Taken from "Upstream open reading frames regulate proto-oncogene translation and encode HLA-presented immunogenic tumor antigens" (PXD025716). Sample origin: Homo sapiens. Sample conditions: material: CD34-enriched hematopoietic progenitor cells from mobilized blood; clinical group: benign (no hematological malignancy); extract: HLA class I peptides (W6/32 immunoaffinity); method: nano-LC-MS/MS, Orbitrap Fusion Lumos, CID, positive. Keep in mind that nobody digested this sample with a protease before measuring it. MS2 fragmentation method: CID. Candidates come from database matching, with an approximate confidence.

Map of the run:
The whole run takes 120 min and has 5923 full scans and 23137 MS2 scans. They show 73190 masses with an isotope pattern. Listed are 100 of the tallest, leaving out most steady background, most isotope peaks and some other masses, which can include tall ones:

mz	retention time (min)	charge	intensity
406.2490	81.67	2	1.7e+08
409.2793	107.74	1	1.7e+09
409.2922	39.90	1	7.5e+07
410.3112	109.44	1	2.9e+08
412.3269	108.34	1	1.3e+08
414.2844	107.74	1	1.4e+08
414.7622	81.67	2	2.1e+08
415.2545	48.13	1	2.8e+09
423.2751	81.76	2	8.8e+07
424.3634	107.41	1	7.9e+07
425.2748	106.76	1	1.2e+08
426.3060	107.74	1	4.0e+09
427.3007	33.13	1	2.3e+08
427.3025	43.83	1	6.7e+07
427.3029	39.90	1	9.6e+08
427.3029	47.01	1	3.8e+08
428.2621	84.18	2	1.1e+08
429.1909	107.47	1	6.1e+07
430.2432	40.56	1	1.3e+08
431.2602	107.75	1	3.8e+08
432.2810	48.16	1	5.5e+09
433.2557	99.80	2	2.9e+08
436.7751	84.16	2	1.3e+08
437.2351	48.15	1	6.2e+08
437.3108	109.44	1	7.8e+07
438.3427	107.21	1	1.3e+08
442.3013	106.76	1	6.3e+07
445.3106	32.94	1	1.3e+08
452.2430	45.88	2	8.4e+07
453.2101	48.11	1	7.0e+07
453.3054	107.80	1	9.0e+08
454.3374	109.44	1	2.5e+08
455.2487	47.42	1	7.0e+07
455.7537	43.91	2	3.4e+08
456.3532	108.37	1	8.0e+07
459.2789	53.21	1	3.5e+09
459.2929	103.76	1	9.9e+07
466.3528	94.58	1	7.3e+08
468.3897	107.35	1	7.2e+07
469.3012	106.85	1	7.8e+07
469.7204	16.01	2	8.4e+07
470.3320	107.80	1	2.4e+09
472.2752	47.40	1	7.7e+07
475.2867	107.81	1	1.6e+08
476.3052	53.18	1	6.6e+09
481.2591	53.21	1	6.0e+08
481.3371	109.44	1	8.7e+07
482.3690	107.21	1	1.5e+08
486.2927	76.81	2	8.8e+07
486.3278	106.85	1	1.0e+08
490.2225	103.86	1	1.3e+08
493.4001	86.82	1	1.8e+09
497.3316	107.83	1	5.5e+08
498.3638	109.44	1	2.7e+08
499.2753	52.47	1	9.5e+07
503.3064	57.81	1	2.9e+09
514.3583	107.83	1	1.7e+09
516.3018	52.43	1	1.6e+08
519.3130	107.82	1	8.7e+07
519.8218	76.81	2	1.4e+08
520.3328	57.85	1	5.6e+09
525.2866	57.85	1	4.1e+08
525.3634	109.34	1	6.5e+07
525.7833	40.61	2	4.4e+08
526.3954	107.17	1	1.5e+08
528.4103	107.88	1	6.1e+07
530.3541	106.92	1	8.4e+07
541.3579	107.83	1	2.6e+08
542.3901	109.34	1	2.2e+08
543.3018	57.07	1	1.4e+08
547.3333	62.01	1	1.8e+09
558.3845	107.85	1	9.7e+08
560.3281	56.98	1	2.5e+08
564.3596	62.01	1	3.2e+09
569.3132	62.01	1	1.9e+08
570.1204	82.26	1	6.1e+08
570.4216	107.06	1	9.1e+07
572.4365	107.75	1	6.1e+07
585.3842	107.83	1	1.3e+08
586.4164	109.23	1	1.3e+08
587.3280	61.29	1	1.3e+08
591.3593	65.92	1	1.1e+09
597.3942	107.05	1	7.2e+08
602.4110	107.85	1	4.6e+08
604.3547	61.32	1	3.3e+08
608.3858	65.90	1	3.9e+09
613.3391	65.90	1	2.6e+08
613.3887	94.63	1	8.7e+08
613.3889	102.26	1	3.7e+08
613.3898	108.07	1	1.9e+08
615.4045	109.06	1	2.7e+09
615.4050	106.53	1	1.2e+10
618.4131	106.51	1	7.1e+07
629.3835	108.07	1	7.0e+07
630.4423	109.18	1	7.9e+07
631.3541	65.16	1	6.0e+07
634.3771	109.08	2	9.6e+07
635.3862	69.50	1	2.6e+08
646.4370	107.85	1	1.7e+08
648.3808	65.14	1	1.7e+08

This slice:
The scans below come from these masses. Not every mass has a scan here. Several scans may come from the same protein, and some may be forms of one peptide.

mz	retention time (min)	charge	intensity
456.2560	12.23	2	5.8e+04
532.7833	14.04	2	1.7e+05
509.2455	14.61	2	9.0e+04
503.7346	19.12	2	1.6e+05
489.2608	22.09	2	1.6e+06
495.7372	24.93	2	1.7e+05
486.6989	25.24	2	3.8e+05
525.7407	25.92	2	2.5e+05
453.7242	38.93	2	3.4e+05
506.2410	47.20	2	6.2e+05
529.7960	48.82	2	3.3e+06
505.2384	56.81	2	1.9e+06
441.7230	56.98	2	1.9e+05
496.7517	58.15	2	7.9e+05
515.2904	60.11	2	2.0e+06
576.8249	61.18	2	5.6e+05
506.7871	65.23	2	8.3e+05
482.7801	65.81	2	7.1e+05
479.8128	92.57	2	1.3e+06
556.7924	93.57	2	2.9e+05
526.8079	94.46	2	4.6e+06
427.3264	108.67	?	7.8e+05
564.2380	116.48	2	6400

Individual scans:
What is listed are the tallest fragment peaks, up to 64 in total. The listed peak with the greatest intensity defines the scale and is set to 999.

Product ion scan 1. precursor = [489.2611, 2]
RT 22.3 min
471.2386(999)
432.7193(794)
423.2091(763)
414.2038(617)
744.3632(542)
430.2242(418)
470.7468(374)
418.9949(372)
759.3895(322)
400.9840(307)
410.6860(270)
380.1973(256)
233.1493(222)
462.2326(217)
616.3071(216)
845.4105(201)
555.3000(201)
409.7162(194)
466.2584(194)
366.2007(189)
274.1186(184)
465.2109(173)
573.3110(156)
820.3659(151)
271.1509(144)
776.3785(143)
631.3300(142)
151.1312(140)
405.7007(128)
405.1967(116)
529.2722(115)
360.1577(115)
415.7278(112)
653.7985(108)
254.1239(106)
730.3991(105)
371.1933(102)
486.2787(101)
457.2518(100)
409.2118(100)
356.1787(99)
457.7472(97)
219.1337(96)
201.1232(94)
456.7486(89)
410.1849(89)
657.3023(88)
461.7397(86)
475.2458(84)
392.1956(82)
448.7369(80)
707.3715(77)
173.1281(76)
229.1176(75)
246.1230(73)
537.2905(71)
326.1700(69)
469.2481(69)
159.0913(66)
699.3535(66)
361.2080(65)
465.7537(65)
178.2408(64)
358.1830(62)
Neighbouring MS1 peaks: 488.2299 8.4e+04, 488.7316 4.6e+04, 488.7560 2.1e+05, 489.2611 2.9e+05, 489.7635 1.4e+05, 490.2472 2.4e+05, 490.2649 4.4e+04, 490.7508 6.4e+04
Marked peaks: 759.3895 is b6; 380.1973 is b6^2; 555.3000 is b5-H2O; 573.3110 is b5; 271.1509 is b2; 254.1239 is b2-NH3; 371.1933 is b6-H2O^2; 486.2787 is b4; 219.1337 is y2; 201.1232 is y2-H2O; 707.3715 is y6; 469.2481 is b4-NH3; 159.0913 is imm(W); 358.1830 is b3
Assignment: NRSKSWSL
Confidence in the match: almost certain, 98%
Lower-ranked matches: none in contention
Protein: E3 ubiquitin-protein ligase TRIM68 (TRIM68, Q6AZZ1)

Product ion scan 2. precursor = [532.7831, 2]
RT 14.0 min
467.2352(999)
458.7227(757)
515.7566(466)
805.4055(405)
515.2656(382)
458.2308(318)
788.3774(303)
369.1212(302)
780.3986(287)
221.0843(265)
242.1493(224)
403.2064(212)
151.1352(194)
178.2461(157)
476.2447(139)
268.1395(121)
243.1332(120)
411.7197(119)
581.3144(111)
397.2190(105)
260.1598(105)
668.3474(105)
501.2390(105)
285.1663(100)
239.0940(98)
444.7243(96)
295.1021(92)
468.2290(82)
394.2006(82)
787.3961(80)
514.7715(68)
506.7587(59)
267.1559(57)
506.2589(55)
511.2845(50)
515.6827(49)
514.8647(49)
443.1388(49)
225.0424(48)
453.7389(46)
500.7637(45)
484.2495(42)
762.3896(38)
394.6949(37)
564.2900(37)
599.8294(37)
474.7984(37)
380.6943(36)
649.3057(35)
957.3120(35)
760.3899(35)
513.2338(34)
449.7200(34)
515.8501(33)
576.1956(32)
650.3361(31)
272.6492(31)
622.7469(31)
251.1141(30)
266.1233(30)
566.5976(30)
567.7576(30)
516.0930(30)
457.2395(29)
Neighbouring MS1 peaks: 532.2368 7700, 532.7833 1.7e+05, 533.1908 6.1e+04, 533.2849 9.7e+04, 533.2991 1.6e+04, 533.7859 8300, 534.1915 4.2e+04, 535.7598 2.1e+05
Marked peaks: 467.2352 is b8^2; 458.7227 is b8-NH3^2; 805.4055 is b7; 458.2308 is b8-H2O^2; 788.3774 is b7-NH3; 780.3986 is y7; 242.1493 is y2-H2O; 403.2064 is b7^2; 268.1395 is b2-NH3; 243.1332 is y2-NH3; 581.3144 is b5; 397.2190 is y3; 260.1598 is y2; 668.3474 is b6; 285.1663 is b2; 394.2006 is b7-H2O^2; 787.3961 is b7-H2O; 267.1559 is b2-H2O; 484.2495 is y4; 762.3896 is y7-H2O; 394.6949 is b7-NH3^2; 564.2900 is b5-NH3; 649.3057 is int. PQASHQ; 650.3361 is b6-H2O; 266.1233 is int. HQ
Assignment: QRPQASHQL
Confidence in the match: almost certain, 99%
Lower-ranked matches: none in contention
Protein: Uroporphyrinogen decarboxylase (UROD, P06132)

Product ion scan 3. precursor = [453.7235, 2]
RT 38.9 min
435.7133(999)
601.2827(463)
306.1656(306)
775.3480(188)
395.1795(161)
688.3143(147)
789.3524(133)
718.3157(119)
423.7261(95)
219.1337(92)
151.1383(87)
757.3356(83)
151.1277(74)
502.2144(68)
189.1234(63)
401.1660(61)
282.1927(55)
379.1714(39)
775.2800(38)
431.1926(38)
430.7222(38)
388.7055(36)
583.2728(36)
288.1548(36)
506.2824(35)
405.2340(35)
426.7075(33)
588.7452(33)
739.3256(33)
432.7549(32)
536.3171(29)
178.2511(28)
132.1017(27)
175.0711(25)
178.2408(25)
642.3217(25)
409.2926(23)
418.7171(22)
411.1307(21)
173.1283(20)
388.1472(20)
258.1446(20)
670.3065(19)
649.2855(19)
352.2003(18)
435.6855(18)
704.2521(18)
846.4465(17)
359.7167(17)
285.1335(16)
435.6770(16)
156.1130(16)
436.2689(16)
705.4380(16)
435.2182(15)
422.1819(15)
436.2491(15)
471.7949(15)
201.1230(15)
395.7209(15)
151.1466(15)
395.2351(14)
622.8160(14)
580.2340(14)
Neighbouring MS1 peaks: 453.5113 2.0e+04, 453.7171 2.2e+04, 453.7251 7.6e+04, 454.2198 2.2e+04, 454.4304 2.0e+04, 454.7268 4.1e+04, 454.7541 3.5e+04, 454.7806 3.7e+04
Marked peaks: 601.2827 is b6; 306.1656 is y3; 775.3480 is b8; 688.3143 is b7; 219.1337 is y2; 757.3356 is b8-H2O; 502.2144 is b5; 401.1660 is b4; 583.2728 is b6-H2O; 288.1548 is y3-H2O; 506.2824 is y5; 405.2340 is y4; 132.1017 is y1; 670.3065 is b7-H2O; 201.1230 is y2-H2O
Assignment: SPSETVSSL
Confidence in the match: almost certain, 99%
Lower-ranked matches: none in contention
Protein: Protein SHQ1 homolog (SHQ1, Q6PI26)

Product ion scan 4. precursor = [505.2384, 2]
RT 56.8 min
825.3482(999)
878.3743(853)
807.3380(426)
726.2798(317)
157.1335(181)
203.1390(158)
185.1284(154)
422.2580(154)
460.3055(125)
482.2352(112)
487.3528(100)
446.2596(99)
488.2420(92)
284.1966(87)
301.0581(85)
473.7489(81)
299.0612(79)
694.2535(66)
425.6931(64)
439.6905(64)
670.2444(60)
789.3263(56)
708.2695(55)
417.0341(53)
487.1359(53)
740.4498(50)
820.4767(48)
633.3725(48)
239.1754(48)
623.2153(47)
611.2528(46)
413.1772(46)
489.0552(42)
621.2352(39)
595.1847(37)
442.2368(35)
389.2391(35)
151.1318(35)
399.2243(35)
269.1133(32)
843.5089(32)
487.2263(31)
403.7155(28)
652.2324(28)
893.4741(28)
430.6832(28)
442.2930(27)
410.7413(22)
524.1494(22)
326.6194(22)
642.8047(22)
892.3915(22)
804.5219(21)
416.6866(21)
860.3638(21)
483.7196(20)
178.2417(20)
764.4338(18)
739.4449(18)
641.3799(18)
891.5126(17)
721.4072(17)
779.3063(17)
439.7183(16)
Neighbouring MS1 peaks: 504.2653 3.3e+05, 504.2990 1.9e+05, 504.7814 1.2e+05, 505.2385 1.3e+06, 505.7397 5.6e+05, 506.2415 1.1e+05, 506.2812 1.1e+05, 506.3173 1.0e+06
Marked peaks: 825.3482 is y8; 807.3380 is b8; 726.2798 is y7; 157.1335 is a2; 203.1390 is y2; 185.1284 is b2; 284.1966 is b3; 789.3263 is b8-H2O; 708.2695 is y7-H2O; 621.2352 is y6-H2O
Assignment: ALVSCAM[+15.9949]DLA
Confidence in the match: highly likely, 90%
Lower-ranked matches: none in contention
Protein: Chloride channel protein ClC-Kb (CLCNKB, P51801)

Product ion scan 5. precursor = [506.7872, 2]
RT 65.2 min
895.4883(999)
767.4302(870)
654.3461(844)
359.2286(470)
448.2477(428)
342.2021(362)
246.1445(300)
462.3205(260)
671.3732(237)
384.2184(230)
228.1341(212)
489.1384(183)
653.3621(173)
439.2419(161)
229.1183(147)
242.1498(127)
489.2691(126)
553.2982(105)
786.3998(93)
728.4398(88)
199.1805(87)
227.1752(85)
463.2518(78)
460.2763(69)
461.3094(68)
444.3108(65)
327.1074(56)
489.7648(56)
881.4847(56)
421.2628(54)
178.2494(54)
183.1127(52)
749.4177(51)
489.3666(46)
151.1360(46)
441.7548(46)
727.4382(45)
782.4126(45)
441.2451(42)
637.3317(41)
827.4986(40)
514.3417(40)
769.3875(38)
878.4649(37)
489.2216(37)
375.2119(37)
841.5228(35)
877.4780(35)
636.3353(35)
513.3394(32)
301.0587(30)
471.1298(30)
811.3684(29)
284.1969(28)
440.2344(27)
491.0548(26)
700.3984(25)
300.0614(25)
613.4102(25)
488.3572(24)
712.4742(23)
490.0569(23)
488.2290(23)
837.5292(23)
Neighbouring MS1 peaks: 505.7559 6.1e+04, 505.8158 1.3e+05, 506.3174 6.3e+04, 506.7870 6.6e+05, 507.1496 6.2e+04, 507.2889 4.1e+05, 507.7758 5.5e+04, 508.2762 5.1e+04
Marked peaks: 895.4883 is b8; 767.4302 is b7; 654.3461 is b6; 359.2286 is y3; 342.2021 is b3; 246.1445 is y2; 671.3732 is y6; 228.1341 is y2-H2O; 653.3621 is y6-H2O; 229.1183 is y2-NH3; 242.1498 is int. LQ; 553.2982 is b5; 786.3998 is y7; 199.1805 is a2; 227.1752 is b2; 460.2763 is y4; 749.4177 is b7-H2O; 878.4649 is b8-NH3; 877.4780 is b8-H2O; 636.3353 is b6-H2O
Assignment: LIDPNTLQV
Confidence in the match: almost certain, 99%
Lower-ranked matches: none in contention
Protein: 60S ribosomal export protein NMD3 (NMD3, Q96D46)

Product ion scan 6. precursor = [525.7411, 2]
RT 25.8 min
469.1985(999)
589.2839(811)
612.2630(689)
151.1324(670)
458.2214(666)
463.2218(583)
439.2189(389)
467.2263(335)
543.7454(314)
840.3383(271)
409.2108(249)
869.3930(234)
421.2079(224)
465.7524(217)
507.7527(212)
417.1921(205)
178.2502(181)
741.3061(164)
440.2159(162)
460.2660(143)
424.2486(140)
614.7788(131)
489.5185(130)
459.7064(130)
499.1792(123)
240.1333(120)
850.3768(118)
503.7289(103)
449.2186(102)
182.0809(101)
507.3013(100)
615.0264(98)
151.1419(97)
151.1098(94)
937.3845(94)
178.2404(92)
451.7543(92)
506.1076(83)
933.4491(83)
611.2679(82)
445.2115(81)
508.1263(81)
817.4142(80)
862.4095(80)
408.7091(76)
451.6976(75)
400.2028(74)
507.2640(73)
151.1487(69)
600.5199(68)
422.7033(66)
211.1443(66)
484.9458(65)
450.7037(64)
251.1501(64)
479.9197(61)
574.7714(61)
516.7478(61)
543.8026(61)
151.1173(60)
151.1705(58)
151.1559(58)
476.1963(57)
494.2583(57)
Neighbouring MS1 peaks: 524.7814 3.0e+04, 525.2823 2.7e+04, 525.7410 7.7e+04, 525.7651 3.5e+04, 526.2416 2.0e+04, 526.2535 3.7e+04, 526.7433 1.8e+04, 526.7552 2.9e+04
Marked peaks: 469.1985 is y8^2; 612.2630 is b6; 439.2189 is y3; 840.3383 is y7; 869.3930 is b8; 421.2079 is y3-H2O; 741.3061 is b7; 440.2159 is b4; 499.1792 is int. PNDGD; 182.0809 is y1; 937.3845 is y8; 611.2679 is y5; 211.1443 is b2
Assignment: LPNDGDEKY
Confidence in the match: almost certain, 99%
Lower-ranked matches: none in contention
Protein: Programmed cell death protein 2-like (PDCD2L, Q9BRP1)

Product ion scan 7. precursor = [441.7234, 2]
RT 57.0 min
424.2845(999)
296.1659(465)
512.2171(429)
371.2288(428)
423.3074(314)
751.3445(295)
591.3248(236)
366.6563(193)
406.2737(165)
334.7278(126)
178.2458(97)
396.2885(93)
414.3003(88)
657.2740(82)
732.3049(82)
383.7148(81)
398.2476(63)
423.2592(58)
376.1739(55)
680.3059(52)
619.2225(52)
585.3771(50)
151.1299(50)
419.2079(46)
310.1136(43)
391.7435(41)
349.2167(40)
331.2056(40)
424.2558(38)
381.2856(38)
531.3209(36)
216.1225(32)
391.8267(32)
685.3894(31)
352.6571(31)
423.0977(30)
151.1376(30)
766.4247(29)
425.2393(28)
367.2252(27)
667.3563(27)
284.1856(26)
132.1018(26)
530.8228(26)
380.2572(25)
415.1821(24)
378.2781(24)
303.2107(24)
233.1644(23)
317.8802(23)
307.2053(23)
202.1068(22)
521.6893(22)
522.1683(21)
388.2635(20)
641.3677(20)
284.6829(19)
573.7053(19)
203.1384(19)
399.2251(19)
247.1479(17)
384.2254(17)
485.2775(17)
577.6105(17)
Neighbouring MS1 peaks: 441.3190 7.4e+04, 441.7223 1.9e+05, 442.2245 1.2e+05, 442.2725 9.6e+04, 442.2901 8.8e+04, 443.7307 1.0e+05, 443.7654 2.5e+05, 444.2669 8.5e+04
Marked peaks: 512.2171 is b5; 371.2288 is y4; 751.3445 is b8; 680.3059 is b7; 132.1018 is y1; 203.1384 is y2
Assignment: APDPMPAAL
Confidence in the match: highly likely, 85%
Lower-ranked matches: none in contention
Protein: Ribonucleoprotein PTB-binding 2 (RAVER2, Q9HCJ3)

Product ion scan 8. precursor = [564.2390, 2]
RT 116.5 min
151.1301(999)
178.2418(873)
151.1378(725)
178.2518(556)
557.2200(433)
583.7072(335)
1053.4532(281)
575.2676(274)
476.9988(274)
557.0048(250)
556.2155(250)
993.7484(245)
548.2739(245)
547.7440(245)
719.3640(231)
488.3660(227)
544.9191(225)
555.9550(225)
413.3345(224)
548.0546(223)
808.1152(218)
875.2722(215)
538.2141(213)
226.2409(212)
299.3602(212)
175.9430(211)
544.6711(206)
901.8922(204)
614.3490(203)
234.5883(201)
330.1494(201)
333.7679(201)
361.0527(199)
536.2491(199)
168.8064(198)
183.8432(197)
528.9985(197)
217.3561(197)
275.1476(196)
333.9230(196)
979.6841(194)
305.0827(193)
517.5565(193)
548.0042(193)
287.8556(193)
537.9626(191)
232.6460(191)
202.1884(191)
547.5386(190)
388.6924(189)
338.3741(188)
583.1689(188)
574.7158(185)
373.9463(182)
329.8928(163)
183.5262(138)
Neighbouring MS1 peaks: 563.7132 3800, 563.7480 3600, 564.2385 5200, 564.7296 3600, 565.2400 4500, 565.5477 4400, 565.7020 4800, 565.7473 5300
Marked peaks: none made
Assignment: unidentified

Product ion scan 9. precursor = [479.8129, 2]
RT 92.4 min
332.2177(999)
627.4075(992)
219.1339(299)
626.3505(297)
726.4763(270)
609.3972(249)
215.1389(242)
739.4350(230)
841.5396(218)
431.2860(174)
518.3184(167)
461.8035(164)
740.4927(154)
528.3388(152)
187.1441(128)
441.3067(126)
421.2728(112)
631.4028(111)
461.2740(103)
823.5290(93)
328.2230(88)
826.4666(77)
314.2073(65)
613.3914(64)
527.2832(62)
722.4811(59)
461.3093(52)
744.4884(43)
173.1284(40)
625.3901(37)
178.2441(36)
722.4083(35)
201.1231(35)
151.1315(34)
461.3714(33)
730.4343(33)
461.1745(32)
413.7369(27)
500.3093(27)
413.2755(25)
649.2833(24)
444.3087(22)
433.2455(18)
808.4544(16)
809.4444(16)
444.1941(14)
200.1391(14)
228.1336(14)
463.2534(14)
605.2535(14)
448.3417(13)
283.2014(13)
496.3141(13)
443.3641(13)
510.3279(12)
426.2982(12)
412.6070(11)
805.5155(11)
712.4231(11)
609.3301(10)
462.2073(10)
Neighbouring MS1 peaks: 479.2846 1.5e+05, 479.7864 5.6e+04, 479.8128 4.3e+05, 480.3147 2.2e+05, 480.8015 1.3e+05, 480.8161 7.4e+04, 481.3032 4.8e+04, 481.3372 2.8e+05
Marked peaks: 332.2177 is y3; 627.4075 is b6; 219.1339 is y2; 726.4763 is y7-H2O; 609.3972 is b6-H2O; 215.1389 is b2; 841.5396 is b8; 431.2860 is y4; 518.3184 is y5; 740.4927 is b7; 528.3388 is b5; 187.1441 is a2; 441.3067 is b4; 631.4028 is y6; 823.5290 is b8-H2O; 328.2230 is b3; 314.2073 is y3-H2O; 613.3914 is y6-H2O; 722.4811 is b7-H2O; 744.4884 is y7; 201.1231 is y2-H2O; 500.3093 is y5-H2O; 413.2755 is y4-H2O; 510.3279 is b5-H2O
Assignment: TLILSVLTV
Confidence in the match: almost certain, 99%
Lower-ranked matches: none in contention
Protein: Translocating chain-associated membrane protein 1 (TRAM1, Q15629)

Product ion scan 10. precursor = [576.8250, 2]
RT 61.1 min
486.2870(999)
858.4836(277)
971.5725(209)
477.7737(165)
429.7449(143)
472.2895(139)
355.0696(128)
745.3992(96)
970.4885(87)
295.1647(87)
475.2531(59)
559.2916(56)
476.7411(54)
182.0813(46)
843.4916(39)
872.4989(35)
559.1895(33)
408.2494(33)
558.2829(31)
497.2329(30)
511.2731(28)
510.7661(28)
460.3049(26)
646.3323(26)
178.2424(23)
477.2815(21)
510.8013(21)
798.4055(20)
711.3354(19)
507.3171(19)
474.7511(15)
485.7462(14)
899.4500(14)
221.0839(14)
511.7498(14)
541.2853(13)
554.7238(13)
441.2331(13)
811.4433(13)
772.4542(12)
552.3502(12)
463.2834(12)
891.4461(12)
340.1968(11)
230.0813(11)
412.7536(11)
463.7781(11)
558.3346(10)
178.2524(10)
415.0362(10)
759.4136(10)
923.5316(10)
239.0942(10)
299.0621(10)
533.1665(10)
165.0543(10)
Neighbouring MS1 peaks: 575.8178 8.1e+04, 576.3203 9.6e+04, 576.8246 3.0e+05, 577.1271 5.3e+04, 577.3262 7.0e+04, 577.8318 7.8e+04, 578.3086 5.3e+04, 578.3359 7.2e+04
Marked peaks: 486.2870 is b8^2; 858.4836 is b7; 971.5725 is b8; 477.7737 is b8-NH3^2; 429.7449 is b7^2; 745.3992 is b6; 295.1647 is y2; 182.0813 is y1; 408.2494 is y3; 511.2731 is y8-H2O^2; 646.3323 is b5; 477.2815 is b8-H2O^2; 507.3171 is y4
Assignment: IRDNFVIIY
Confidence in the match: about even, 55%
Lower-ranked matches: FRNVEVLIY - less likely, 35%
Another sequence also explains some of the peaks.

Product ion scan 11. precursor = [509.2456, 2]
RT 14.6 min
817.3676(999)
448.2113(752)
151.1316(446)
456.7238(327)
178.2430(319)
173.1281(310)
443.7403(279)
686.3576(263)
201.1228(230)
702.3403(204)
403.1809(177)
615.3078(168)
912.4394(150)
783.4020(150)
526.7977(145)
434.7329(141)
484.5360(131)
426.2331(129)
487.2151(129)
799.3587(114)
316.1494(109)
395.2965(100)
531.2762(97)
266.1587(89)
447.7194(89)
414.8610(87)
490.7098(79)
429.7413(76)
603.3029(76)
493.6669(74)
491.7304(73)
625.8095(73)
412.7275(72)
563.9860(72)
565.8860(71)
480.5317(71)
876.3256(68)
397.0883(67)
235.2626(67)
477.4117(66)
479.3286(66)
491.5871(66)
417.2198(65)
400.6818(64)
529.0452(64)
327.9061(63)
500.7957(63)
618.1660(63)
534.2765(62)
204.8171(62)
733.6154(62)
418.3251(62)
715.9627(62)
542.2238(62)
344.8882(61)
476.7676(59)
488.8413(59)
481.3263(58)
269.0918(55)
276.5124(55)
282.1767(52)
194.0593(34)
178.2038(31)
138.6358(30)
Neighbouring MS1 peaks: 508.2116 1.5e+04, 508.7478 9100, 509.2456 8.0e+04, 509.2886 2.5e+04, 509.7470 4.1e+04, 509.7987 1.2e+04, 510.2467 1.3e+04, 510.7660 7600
Marked peaks: 817.3676 is y8; 448.2113 is b9-NH3^2; 456.7238 is b9^2; 173.1281 is a2; 201.1228 is b2; 702.3403 is y7; 403.1809 is y4; 615.3078 is b6; 912.4394 is b9; 783.4020 is b8; 426.2331 is int. KPAE; 487.2151 is b5; 799.3587 is y8-H2O; 316.1494 is b3; 531.2762 is y5; 447.7194 is b9-H2O^2
Assignment: SLDGNKPAES
Confidence in the match: almost certain, 99%
Lower-ranked matches: none in contention
Protein: A-kinase anchor protein 13 (AKAP13, Q12802)

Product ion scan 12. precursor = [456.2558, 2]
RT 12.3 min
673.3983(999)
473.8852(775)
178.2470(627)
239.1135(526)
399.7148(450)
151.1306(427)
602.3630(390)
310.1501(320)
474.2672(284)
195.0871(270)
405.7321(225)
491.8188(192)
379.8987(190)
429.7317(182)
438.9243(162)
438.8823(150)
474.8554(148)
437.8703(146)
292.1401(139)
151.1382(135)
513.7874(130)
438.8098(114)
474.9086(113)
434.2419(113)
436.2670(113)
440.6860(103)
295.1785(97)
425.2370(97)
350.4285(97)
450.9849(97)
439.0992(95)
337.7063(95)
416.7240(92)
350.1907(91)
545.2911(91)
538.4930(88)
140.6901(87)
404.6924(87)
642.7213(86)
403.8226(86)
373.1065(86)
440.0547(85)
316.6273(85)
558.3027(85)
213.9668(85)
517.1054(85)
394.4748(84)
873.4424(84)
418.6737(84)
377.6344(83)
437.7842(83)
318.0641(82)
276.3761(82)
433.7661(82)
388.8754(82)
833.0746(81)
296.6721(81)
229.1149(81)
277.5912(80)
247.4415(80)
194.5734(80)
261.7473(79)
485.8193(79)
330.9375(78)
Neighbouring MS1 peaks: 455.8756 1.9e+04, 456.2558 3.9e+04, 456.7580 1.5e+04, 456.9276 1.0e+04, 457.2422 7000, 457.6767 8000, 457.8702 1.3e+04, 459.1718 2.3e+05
Marked peaks: 673.3983 is y6; 239.1135 is b2; 602.3630 is y5; 310.1501 is b3; 474.2672 is y4; 405.7321 is y7^2; 292.1401 is b3-H2O
Assignment: THAKGERL
Confidence in the match: almost certain, 98%
Lower-ranked matches: none in contention
Protein: Kinesin-like protein KIF18B (KIF18B, Q86Y91)

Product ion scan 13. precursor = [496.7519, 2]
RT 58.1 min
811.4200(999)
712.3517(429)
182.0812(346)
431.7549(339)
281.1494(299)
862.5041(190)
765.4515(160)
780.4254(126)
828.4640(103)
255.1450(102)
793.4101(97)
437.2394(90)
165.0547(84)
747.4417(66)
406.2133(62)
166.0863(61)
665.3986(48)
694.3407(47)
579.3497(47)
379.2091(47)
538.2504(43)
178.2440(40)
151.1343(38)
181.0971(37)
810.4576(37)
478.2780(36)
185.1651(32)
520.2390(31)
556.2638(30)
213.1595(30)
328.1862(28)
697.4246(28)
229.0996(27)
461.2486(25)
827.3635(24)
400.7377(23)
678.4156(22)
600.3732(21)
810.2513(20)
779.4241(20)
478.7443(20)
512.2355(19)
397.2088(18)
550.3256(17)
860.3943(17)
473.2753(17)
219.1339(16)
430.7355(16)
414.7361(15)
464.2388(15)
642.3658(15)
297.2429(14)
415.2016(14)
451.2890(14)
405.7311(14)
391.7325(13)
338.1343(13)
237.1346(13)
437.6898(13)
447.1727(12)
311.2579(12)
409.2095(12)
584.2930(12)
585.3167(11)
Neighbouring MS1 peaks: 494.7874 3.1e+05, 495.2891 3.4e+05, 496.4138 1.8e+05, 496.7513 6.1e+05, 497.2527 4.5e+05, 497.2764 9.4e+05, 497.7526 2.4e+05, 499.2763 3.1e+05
Marked peaks: 811.4200 is b8; 712.3517 is b7; 182.0812 is y1; 281.1494 is y2; 793.4101 is b8-H2O; 437.2394 is y4; 694.3407 is b7-H2O; 538.2504 is b5-H2O; 556.2638 is b5; 550.3256 is y5; 338.1343 is b3-H2O
Assignment: EPESLGVVY
Confidence in the match: almost certain, 99%
Lower-ranked matches: none in contention
Protein: E3 ubiquitin-protein ligase RNF113A (RNF113A, O15541)
Probably mixed in: MPSVKVSVF, charge 2, m/z 497.28; its peaks: 166.0863 is y1; 229.0996 is b2; 415.2016 is b4; 579.3497 is y5; 642.3658 is b6; 678.4156 is y6; 765.4515 is y7; 828.4640 is b8; 862.5041 is y8

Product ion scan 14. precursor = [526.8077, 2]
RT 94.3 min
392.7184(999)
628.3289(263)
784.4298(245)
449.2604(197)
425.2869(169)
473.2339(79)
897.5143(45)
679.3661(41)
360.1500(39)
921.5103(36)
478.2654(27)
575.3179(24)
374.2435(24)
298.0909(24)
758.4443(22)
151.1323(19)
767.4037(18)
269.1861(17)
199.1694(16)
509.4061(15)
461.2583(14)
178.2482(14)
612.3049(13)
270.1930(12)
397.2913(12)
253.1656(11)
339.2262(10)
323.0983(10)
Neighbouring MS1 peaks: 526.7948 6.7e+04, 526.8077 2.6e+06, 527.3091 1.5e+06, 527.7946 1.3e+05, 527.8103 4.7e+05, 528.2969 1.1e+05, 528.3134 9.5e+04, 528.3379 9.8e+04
Marked peaks: 679.3661 is y6; 921.5103 is b8; 374.2435 is b3; 758.4443 is b7
Assignment: FILPSSLYL
Confidence in the match: highly likely, 90%
Lower-ranked matches: none in contention
Protein: Sodium-coupled neutral amino acid symporter 1 (SLC38A1, Q9H2H9)

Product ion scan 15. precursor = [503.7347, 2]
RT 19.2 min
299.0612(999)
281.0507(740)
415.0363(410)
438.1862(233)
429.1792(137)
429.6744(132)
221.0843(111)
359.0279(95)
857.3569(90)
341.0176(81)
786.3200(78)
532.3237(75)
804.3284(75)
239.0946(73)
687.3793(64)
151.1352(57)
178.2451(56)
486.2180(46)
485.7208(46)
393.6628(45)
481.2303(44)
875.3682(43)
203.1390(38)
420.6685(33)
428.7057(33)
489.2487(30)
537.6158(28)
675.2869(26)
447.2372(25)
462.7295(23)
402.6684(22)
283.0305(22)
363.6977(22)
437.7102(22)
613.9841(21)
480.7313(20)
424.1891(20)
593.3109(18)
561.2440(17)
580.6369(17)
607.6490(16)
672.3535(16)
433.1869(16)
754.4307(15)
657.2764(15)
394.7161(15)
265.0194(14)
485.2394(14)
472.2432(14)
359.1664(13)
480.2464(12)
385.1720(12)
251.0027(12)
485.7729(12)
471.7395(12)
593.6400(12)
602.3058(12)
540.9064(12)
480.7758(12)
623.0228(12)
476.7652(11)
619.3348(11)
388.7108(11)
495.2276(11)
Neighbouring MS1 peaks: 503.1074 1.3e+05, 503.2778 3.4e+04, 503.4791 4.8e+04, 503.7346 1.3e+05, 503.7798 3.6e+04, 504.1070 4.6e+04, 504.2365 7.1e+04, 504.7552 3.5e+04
Marked peaks: 438.1862 is b8^2; 429.1792 is b8-H2O^2; 429.6744 is b8-NH3^2; 857.3569 is b8-H2O; 786.3200 is b7-H2O; 804.3284 is b7; 393.6628 is b7-H2O^2; 875.3682 is b8; 203.1390 is y2; 675.2869 is b6; 402.6684 is b7^2; 561.2440 is b5; 433.1869 is b3; 657.2764 is b6-H2O; 485.2394 is y5-H2O
Assignment: ERM[+15.9949]AGNEAL
Confidence in the match: almost certain, 99%
Lower-ranked matches: none in contention
Protein: Proline and serine-rich protein 2 (PROSER2, Q86WR7)

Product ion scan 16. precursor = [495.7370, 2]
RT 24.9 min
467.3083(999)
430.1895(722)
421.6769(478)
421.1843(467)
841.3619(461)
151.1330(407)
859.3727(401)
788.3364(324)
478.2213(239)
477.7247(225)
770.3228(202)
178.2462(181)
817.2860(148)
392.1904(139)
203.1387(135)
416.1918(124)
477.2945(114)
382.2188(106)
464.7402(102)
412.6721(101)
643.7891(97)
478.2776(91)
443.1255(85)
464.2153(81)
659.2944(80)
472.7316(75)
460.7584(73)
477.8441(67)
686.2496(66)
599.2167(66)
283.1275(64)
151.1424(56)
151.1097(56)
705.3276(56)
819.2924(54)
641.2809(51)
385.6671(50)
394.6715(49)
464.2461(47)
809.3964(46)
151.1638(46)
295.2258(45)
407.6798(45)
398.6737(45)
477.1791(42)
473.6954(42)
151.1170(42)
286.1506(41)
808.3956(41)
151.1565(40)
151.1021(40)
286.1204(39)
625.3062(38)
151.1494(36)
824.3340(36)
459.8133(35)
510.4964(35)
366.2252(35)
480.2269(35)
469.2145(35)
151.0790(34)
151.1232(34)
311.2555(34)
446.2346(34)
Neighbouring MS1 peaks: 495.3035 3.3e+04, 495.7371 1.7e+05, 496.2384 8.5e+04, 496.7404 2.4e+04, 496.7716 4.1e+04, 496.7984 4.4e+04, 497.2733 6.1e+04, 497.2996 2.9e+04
Relative to scan 15, this peptide measures about 16.00 Da lighter. Recurring here: that scan's y2. Moved by the same mass, divided by the ion's charge: that scan's b6 to 659.2944, b7 to 788.3364, b7^2 to 394.6715, b8 to 859.3727, b8^2 to 430.1895.
Marked peaks: 430.1895 is b8^2; 421.6769 is b8-NH3^2; 421.1843 is b8-H2O^2; 841.3619 is b8-H2O; 859.3727 is b8; 788.3364 is b7; 770.3228 is b7-H2O; 203.1387 is y2; 659.2944 is b6; 705.3276 is y7; 641.2809 is b6-H2O; 385.6671 is b7-H2O^2; 394.6715 is b7^2; 286.1506 is b2
Assignment: ERMAGNEAL
Confidence in the match: highly likely, 90%
Lower-ranked matches: none in contention
Protein: Proline and serine-rich protein 2 (PROSER2, Q86WR7)

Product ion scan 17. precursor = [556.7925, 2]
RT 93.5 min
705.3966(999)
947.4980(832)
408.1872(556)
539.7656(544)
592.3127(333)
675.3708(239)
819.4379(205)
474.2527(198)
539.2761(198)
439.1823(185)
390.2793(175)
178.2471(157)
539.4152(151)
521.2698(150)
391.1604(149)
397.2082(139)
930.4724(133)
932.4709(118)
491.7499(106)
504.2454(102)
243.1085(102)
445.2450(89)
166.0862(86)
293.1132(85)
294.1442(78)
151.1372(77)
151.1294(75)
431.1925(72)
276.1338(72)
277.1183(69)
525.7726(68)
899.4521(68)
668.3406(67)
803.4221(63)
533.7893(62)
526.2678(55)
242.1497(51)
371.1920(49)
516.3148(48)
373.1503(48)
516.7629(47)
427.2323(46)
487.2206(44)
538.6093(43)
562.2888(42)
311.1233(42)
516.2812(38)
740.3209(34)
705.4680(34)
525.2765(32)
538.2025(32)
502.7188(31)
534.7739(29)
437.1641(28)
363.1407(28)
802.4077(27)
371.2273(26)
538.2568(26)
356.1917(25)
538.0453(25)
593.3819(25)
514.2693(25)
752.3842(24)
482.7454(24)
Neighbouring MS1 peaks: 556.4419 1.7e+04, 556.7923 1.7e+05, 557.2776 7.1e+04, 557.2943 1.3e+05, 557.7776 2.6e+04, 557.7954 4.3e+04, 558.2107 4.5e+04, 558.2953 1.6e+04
Marked peaks: 705.3966 is b6; 947.4980 is b8; 408.1872 is y3; 592.3127 is b5; 819.4379 is b7; 521.2698 is y4; 391.1604 is y3-NH3; 930.4724 is b8-NH3; 504.2454 is y4-NH3; 243.1085 is int. NQ; 445.2450 is b4; 166.0862 is y1; 294.1442 is y2; 276.1338 is y2-H2O; 277.1183 is y2-NH3; 668.3406 is y5; 427.2323 is b4-H2O; 802.4077 is b7-NH3; 356.1917 is int. INQ
Assignment: FPSLFINQF
Confidence in the match: almost certain, 98%
Lower-ranked matches: none in contention
Protein: Threonylcarbamoyladenosine tRNA methylthiotransferase (CDKAL1, Q5VV42)
Probably mixed in: DVFSIIQEY, charge 2, m/z 557.28; its peaks: 311.1233 is y2; 439.1823 is y3; 562.2888 is b5; 675.3708 is b6; 752.3842 is y6; 899.4521 is y7; 932.4709 is b8

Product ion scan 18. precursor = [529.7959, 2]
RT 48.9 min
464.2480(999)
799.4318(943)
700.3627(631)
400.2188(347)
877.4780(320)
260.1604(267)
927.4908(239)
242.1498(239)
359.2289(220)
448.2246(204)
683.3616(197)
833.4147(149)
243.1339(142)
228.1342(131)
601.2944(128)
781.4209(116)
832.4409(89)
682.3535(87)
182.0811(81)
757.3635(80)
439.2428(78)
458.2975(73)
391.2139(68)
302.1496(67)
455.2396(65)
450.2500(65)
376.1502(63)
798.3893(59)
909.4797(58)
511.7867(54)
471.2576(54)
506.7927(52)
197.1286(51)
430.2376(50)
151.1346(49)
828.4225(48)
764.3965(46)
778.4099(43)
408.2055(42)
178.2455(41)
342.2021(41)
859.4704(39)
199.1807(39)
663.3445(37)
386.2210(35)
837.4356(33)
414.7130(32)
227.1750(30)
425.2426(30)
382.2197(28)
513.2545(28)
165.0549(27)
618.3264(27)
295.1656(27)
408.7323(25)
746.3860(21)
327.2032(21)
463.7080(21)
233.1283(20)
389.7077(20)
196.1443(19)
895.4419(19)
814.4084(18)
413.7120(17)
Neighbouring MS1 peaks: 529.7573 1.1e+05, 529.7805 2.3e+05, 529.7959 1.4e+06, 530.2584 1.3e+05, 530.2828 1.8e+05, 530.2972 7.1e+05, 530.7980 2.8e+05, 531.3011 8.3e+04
Marked peaks: 464.2480 is b8^2; 799.4318 is b7; 700.3627 is b6; 400.2188 is b7^2; 260.1604 is y2; 927.4908 is b8; 242.1498 is y2-H2O; 359.2289 is y3; 243.1339 is y2-NH3; 228.1342 is int. VQ; 601.2944 is b5; 781.4209 is b7-H2O; 682.3535 is b6-H2O; 458.2975 is y4; 391.2139 is b7-H2O^2; 455.2396 is b8-H2O^2; 909.4797 is b8-H2O; 342.2021 is y3-NH3; 327.2032 is int. VVQ
Assignment: ERSDIVVQI
Confidence in the match: almost certain, 99%
Lower-ranked matches: none in contention
Protein: Large subunit GTPase 1 homolog (LSG1, Q9H089)

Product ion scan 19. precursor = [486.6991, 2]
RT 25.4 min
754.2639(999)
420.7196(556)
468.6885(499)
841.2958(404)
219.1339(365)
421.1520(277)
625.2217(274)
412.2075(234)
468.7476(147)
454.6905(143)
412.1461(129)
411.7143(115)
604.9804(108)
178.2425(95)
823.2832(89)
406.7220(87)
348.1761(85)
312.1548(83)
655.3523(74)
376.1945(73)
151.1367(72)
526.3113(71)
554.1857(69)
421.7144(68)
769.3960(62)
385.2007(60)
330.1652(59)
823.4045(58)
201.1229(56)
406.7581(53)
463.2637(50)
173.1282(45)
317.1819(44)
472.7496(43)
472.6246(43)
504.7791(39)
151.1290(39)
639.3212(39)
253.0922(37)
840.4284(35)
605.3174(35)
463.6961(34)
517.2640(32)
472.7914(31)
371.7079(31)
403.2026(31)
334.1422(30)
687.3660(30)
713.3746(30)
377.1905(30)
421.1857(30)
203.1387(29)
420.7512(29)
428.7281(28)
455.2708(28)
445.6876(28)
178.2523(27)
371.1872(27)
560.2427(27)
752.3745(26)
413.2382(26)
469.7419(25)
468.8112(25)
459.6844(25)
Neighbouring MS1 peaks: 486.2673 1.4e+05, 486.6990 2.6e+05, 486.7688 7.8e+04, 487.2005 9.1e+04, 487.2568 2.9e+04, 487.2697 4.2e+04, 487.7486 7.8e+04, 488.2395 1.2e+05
Marked peaks: 754.2639 is b7; 841.2958 is b8; 219.1339 is y2; 421.1520 is b8^2; 625.2217 is b6; 412.1461 is b8-H2O^2; 823.2832 is b8-H2O; 348.1761 is y3; 554.1857 is b5; 330.1652 is y3-H2O; 201.1229 is y2-H2O; 253.0922 is b2
Assignment: DHDDAAESL
Confidence in the match: almost certain, 99%
Lower-ranked matches: none in contention
Protein: FGFR1 oncogene partner 2 (FGFR1OP2, Q9NVK5)

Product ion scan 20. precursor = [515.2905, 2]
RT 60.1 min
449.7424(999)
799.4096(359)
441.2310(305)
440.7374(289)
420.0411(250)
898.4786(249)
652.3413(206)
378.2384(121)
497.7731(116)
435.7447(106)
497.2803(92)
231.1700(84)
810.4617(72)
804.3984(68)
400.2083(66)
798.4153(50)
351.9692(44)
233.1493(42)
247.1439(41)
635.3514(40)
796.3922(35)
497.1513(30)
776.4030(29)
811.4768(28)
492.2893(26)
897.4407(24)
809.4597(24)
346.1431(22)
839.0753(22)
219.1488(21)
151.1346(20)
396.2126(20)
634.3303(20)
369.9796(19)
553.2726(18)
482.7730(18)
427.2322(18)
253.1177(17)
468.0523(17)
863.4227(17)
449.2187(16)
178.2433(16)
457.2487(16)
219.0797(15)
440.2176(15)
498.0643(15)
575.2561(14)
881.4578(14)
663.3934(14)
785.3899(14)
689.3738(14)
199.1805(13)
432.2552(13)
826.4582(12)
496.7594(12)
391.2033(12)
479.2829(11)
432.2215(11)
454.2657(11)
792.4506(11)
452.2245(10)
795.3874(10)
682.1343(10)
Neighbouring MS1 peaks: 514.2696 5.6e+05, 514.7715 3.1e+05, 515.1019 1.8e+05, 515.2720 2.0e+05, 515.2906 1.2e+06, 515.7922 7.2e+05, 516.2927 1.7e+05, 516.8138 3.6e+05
Marked peaks: 449.7424 is b8^2; 799.4096 is b7; 441.2310 is b8-NH3^2; 440.7374 is b8-H2O^2; 898.4786 is b8; 652.3413 is b6; 378.2384 is y3; 231.1700 is y2; 400.2083 is b7^2; 247.1439 is int. VF; 219.1488 is int. VF-CO; 634.3303 is b6-H2O; 553.2726 is b5; 881.4578 is b8-NH3; 391.2033 is b7-H2O^2; 452.2245 is b4
Assignment: SHINTVFVL
Confidence in the match: almost certain, 99%
Lower-ranked matches: none in contention
Protein: Guanylate cyclase soluble subunit beta-1 (GUCY1B1, Q02153)

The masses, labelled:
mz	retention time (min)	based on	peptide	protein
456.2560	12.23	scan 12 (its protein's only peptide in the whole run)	THAKGERL	KIF18B (rests on one peptide)
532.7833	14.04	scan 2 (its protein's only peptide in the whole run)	QRPQASHQL	UROD (rests on one peptide)
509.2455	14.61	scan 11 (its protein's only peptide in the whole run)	SLDGNKPAES	AKAP13 (rests on one peptide)
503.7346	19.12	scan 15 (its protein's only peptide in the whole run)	ERM[+15.9949]AGNEAL	PROSER2 (rests on one peptide)
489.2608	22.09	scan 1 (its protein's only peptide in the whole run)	NRSKSWSL	TRIM68 (rests on one peptide)
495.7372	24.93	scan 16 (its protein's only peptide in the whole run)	ERMAGNEAL	PROSER2 (rests on one peptide)
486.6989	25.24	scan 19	DHDDAAESL	FGFR1OP2
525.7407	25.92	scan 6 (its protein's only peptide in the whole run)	LPNDGDEKY	PDCD2L (rests on one peptide)
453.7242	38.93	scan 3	SPSETVSSL	SHQ1
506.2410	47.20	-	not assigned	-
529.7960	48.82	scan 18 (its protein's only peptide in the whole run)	ERSDIVVQI	LSG1 (rests on one peptide)
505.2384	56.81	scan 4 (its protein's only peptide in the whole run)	ALVSCAM[+15.9949]DLA	CLCNKB (rests on one peptide)
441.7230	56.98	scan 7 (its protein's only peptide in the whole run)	APDPMPAAL	RAVER2 (rests on one peptide)
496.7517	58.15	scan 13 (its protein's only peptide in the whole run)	EPESLGVVY	RNF113A (rests on one peptide)
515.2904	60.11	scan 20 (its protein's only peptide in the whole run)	SHINTVFVL	GUCY1B1 (rests on one peptide)
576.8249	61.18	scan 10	IRDNFVIIY (uncertain)	-
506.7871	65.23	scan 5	LIDPNTLQV	NMD3
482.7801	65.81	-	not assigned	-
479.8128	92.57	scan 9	TLILSVLTV	TRAM1
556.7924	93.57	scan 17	FPSLFINQF	CDKAL1
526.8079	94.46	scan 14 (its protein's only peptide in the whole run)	FILPSSLYL	SLC38A1 (rests on one peptide)
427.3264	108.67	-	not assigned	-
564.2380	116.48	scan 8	not assigned	-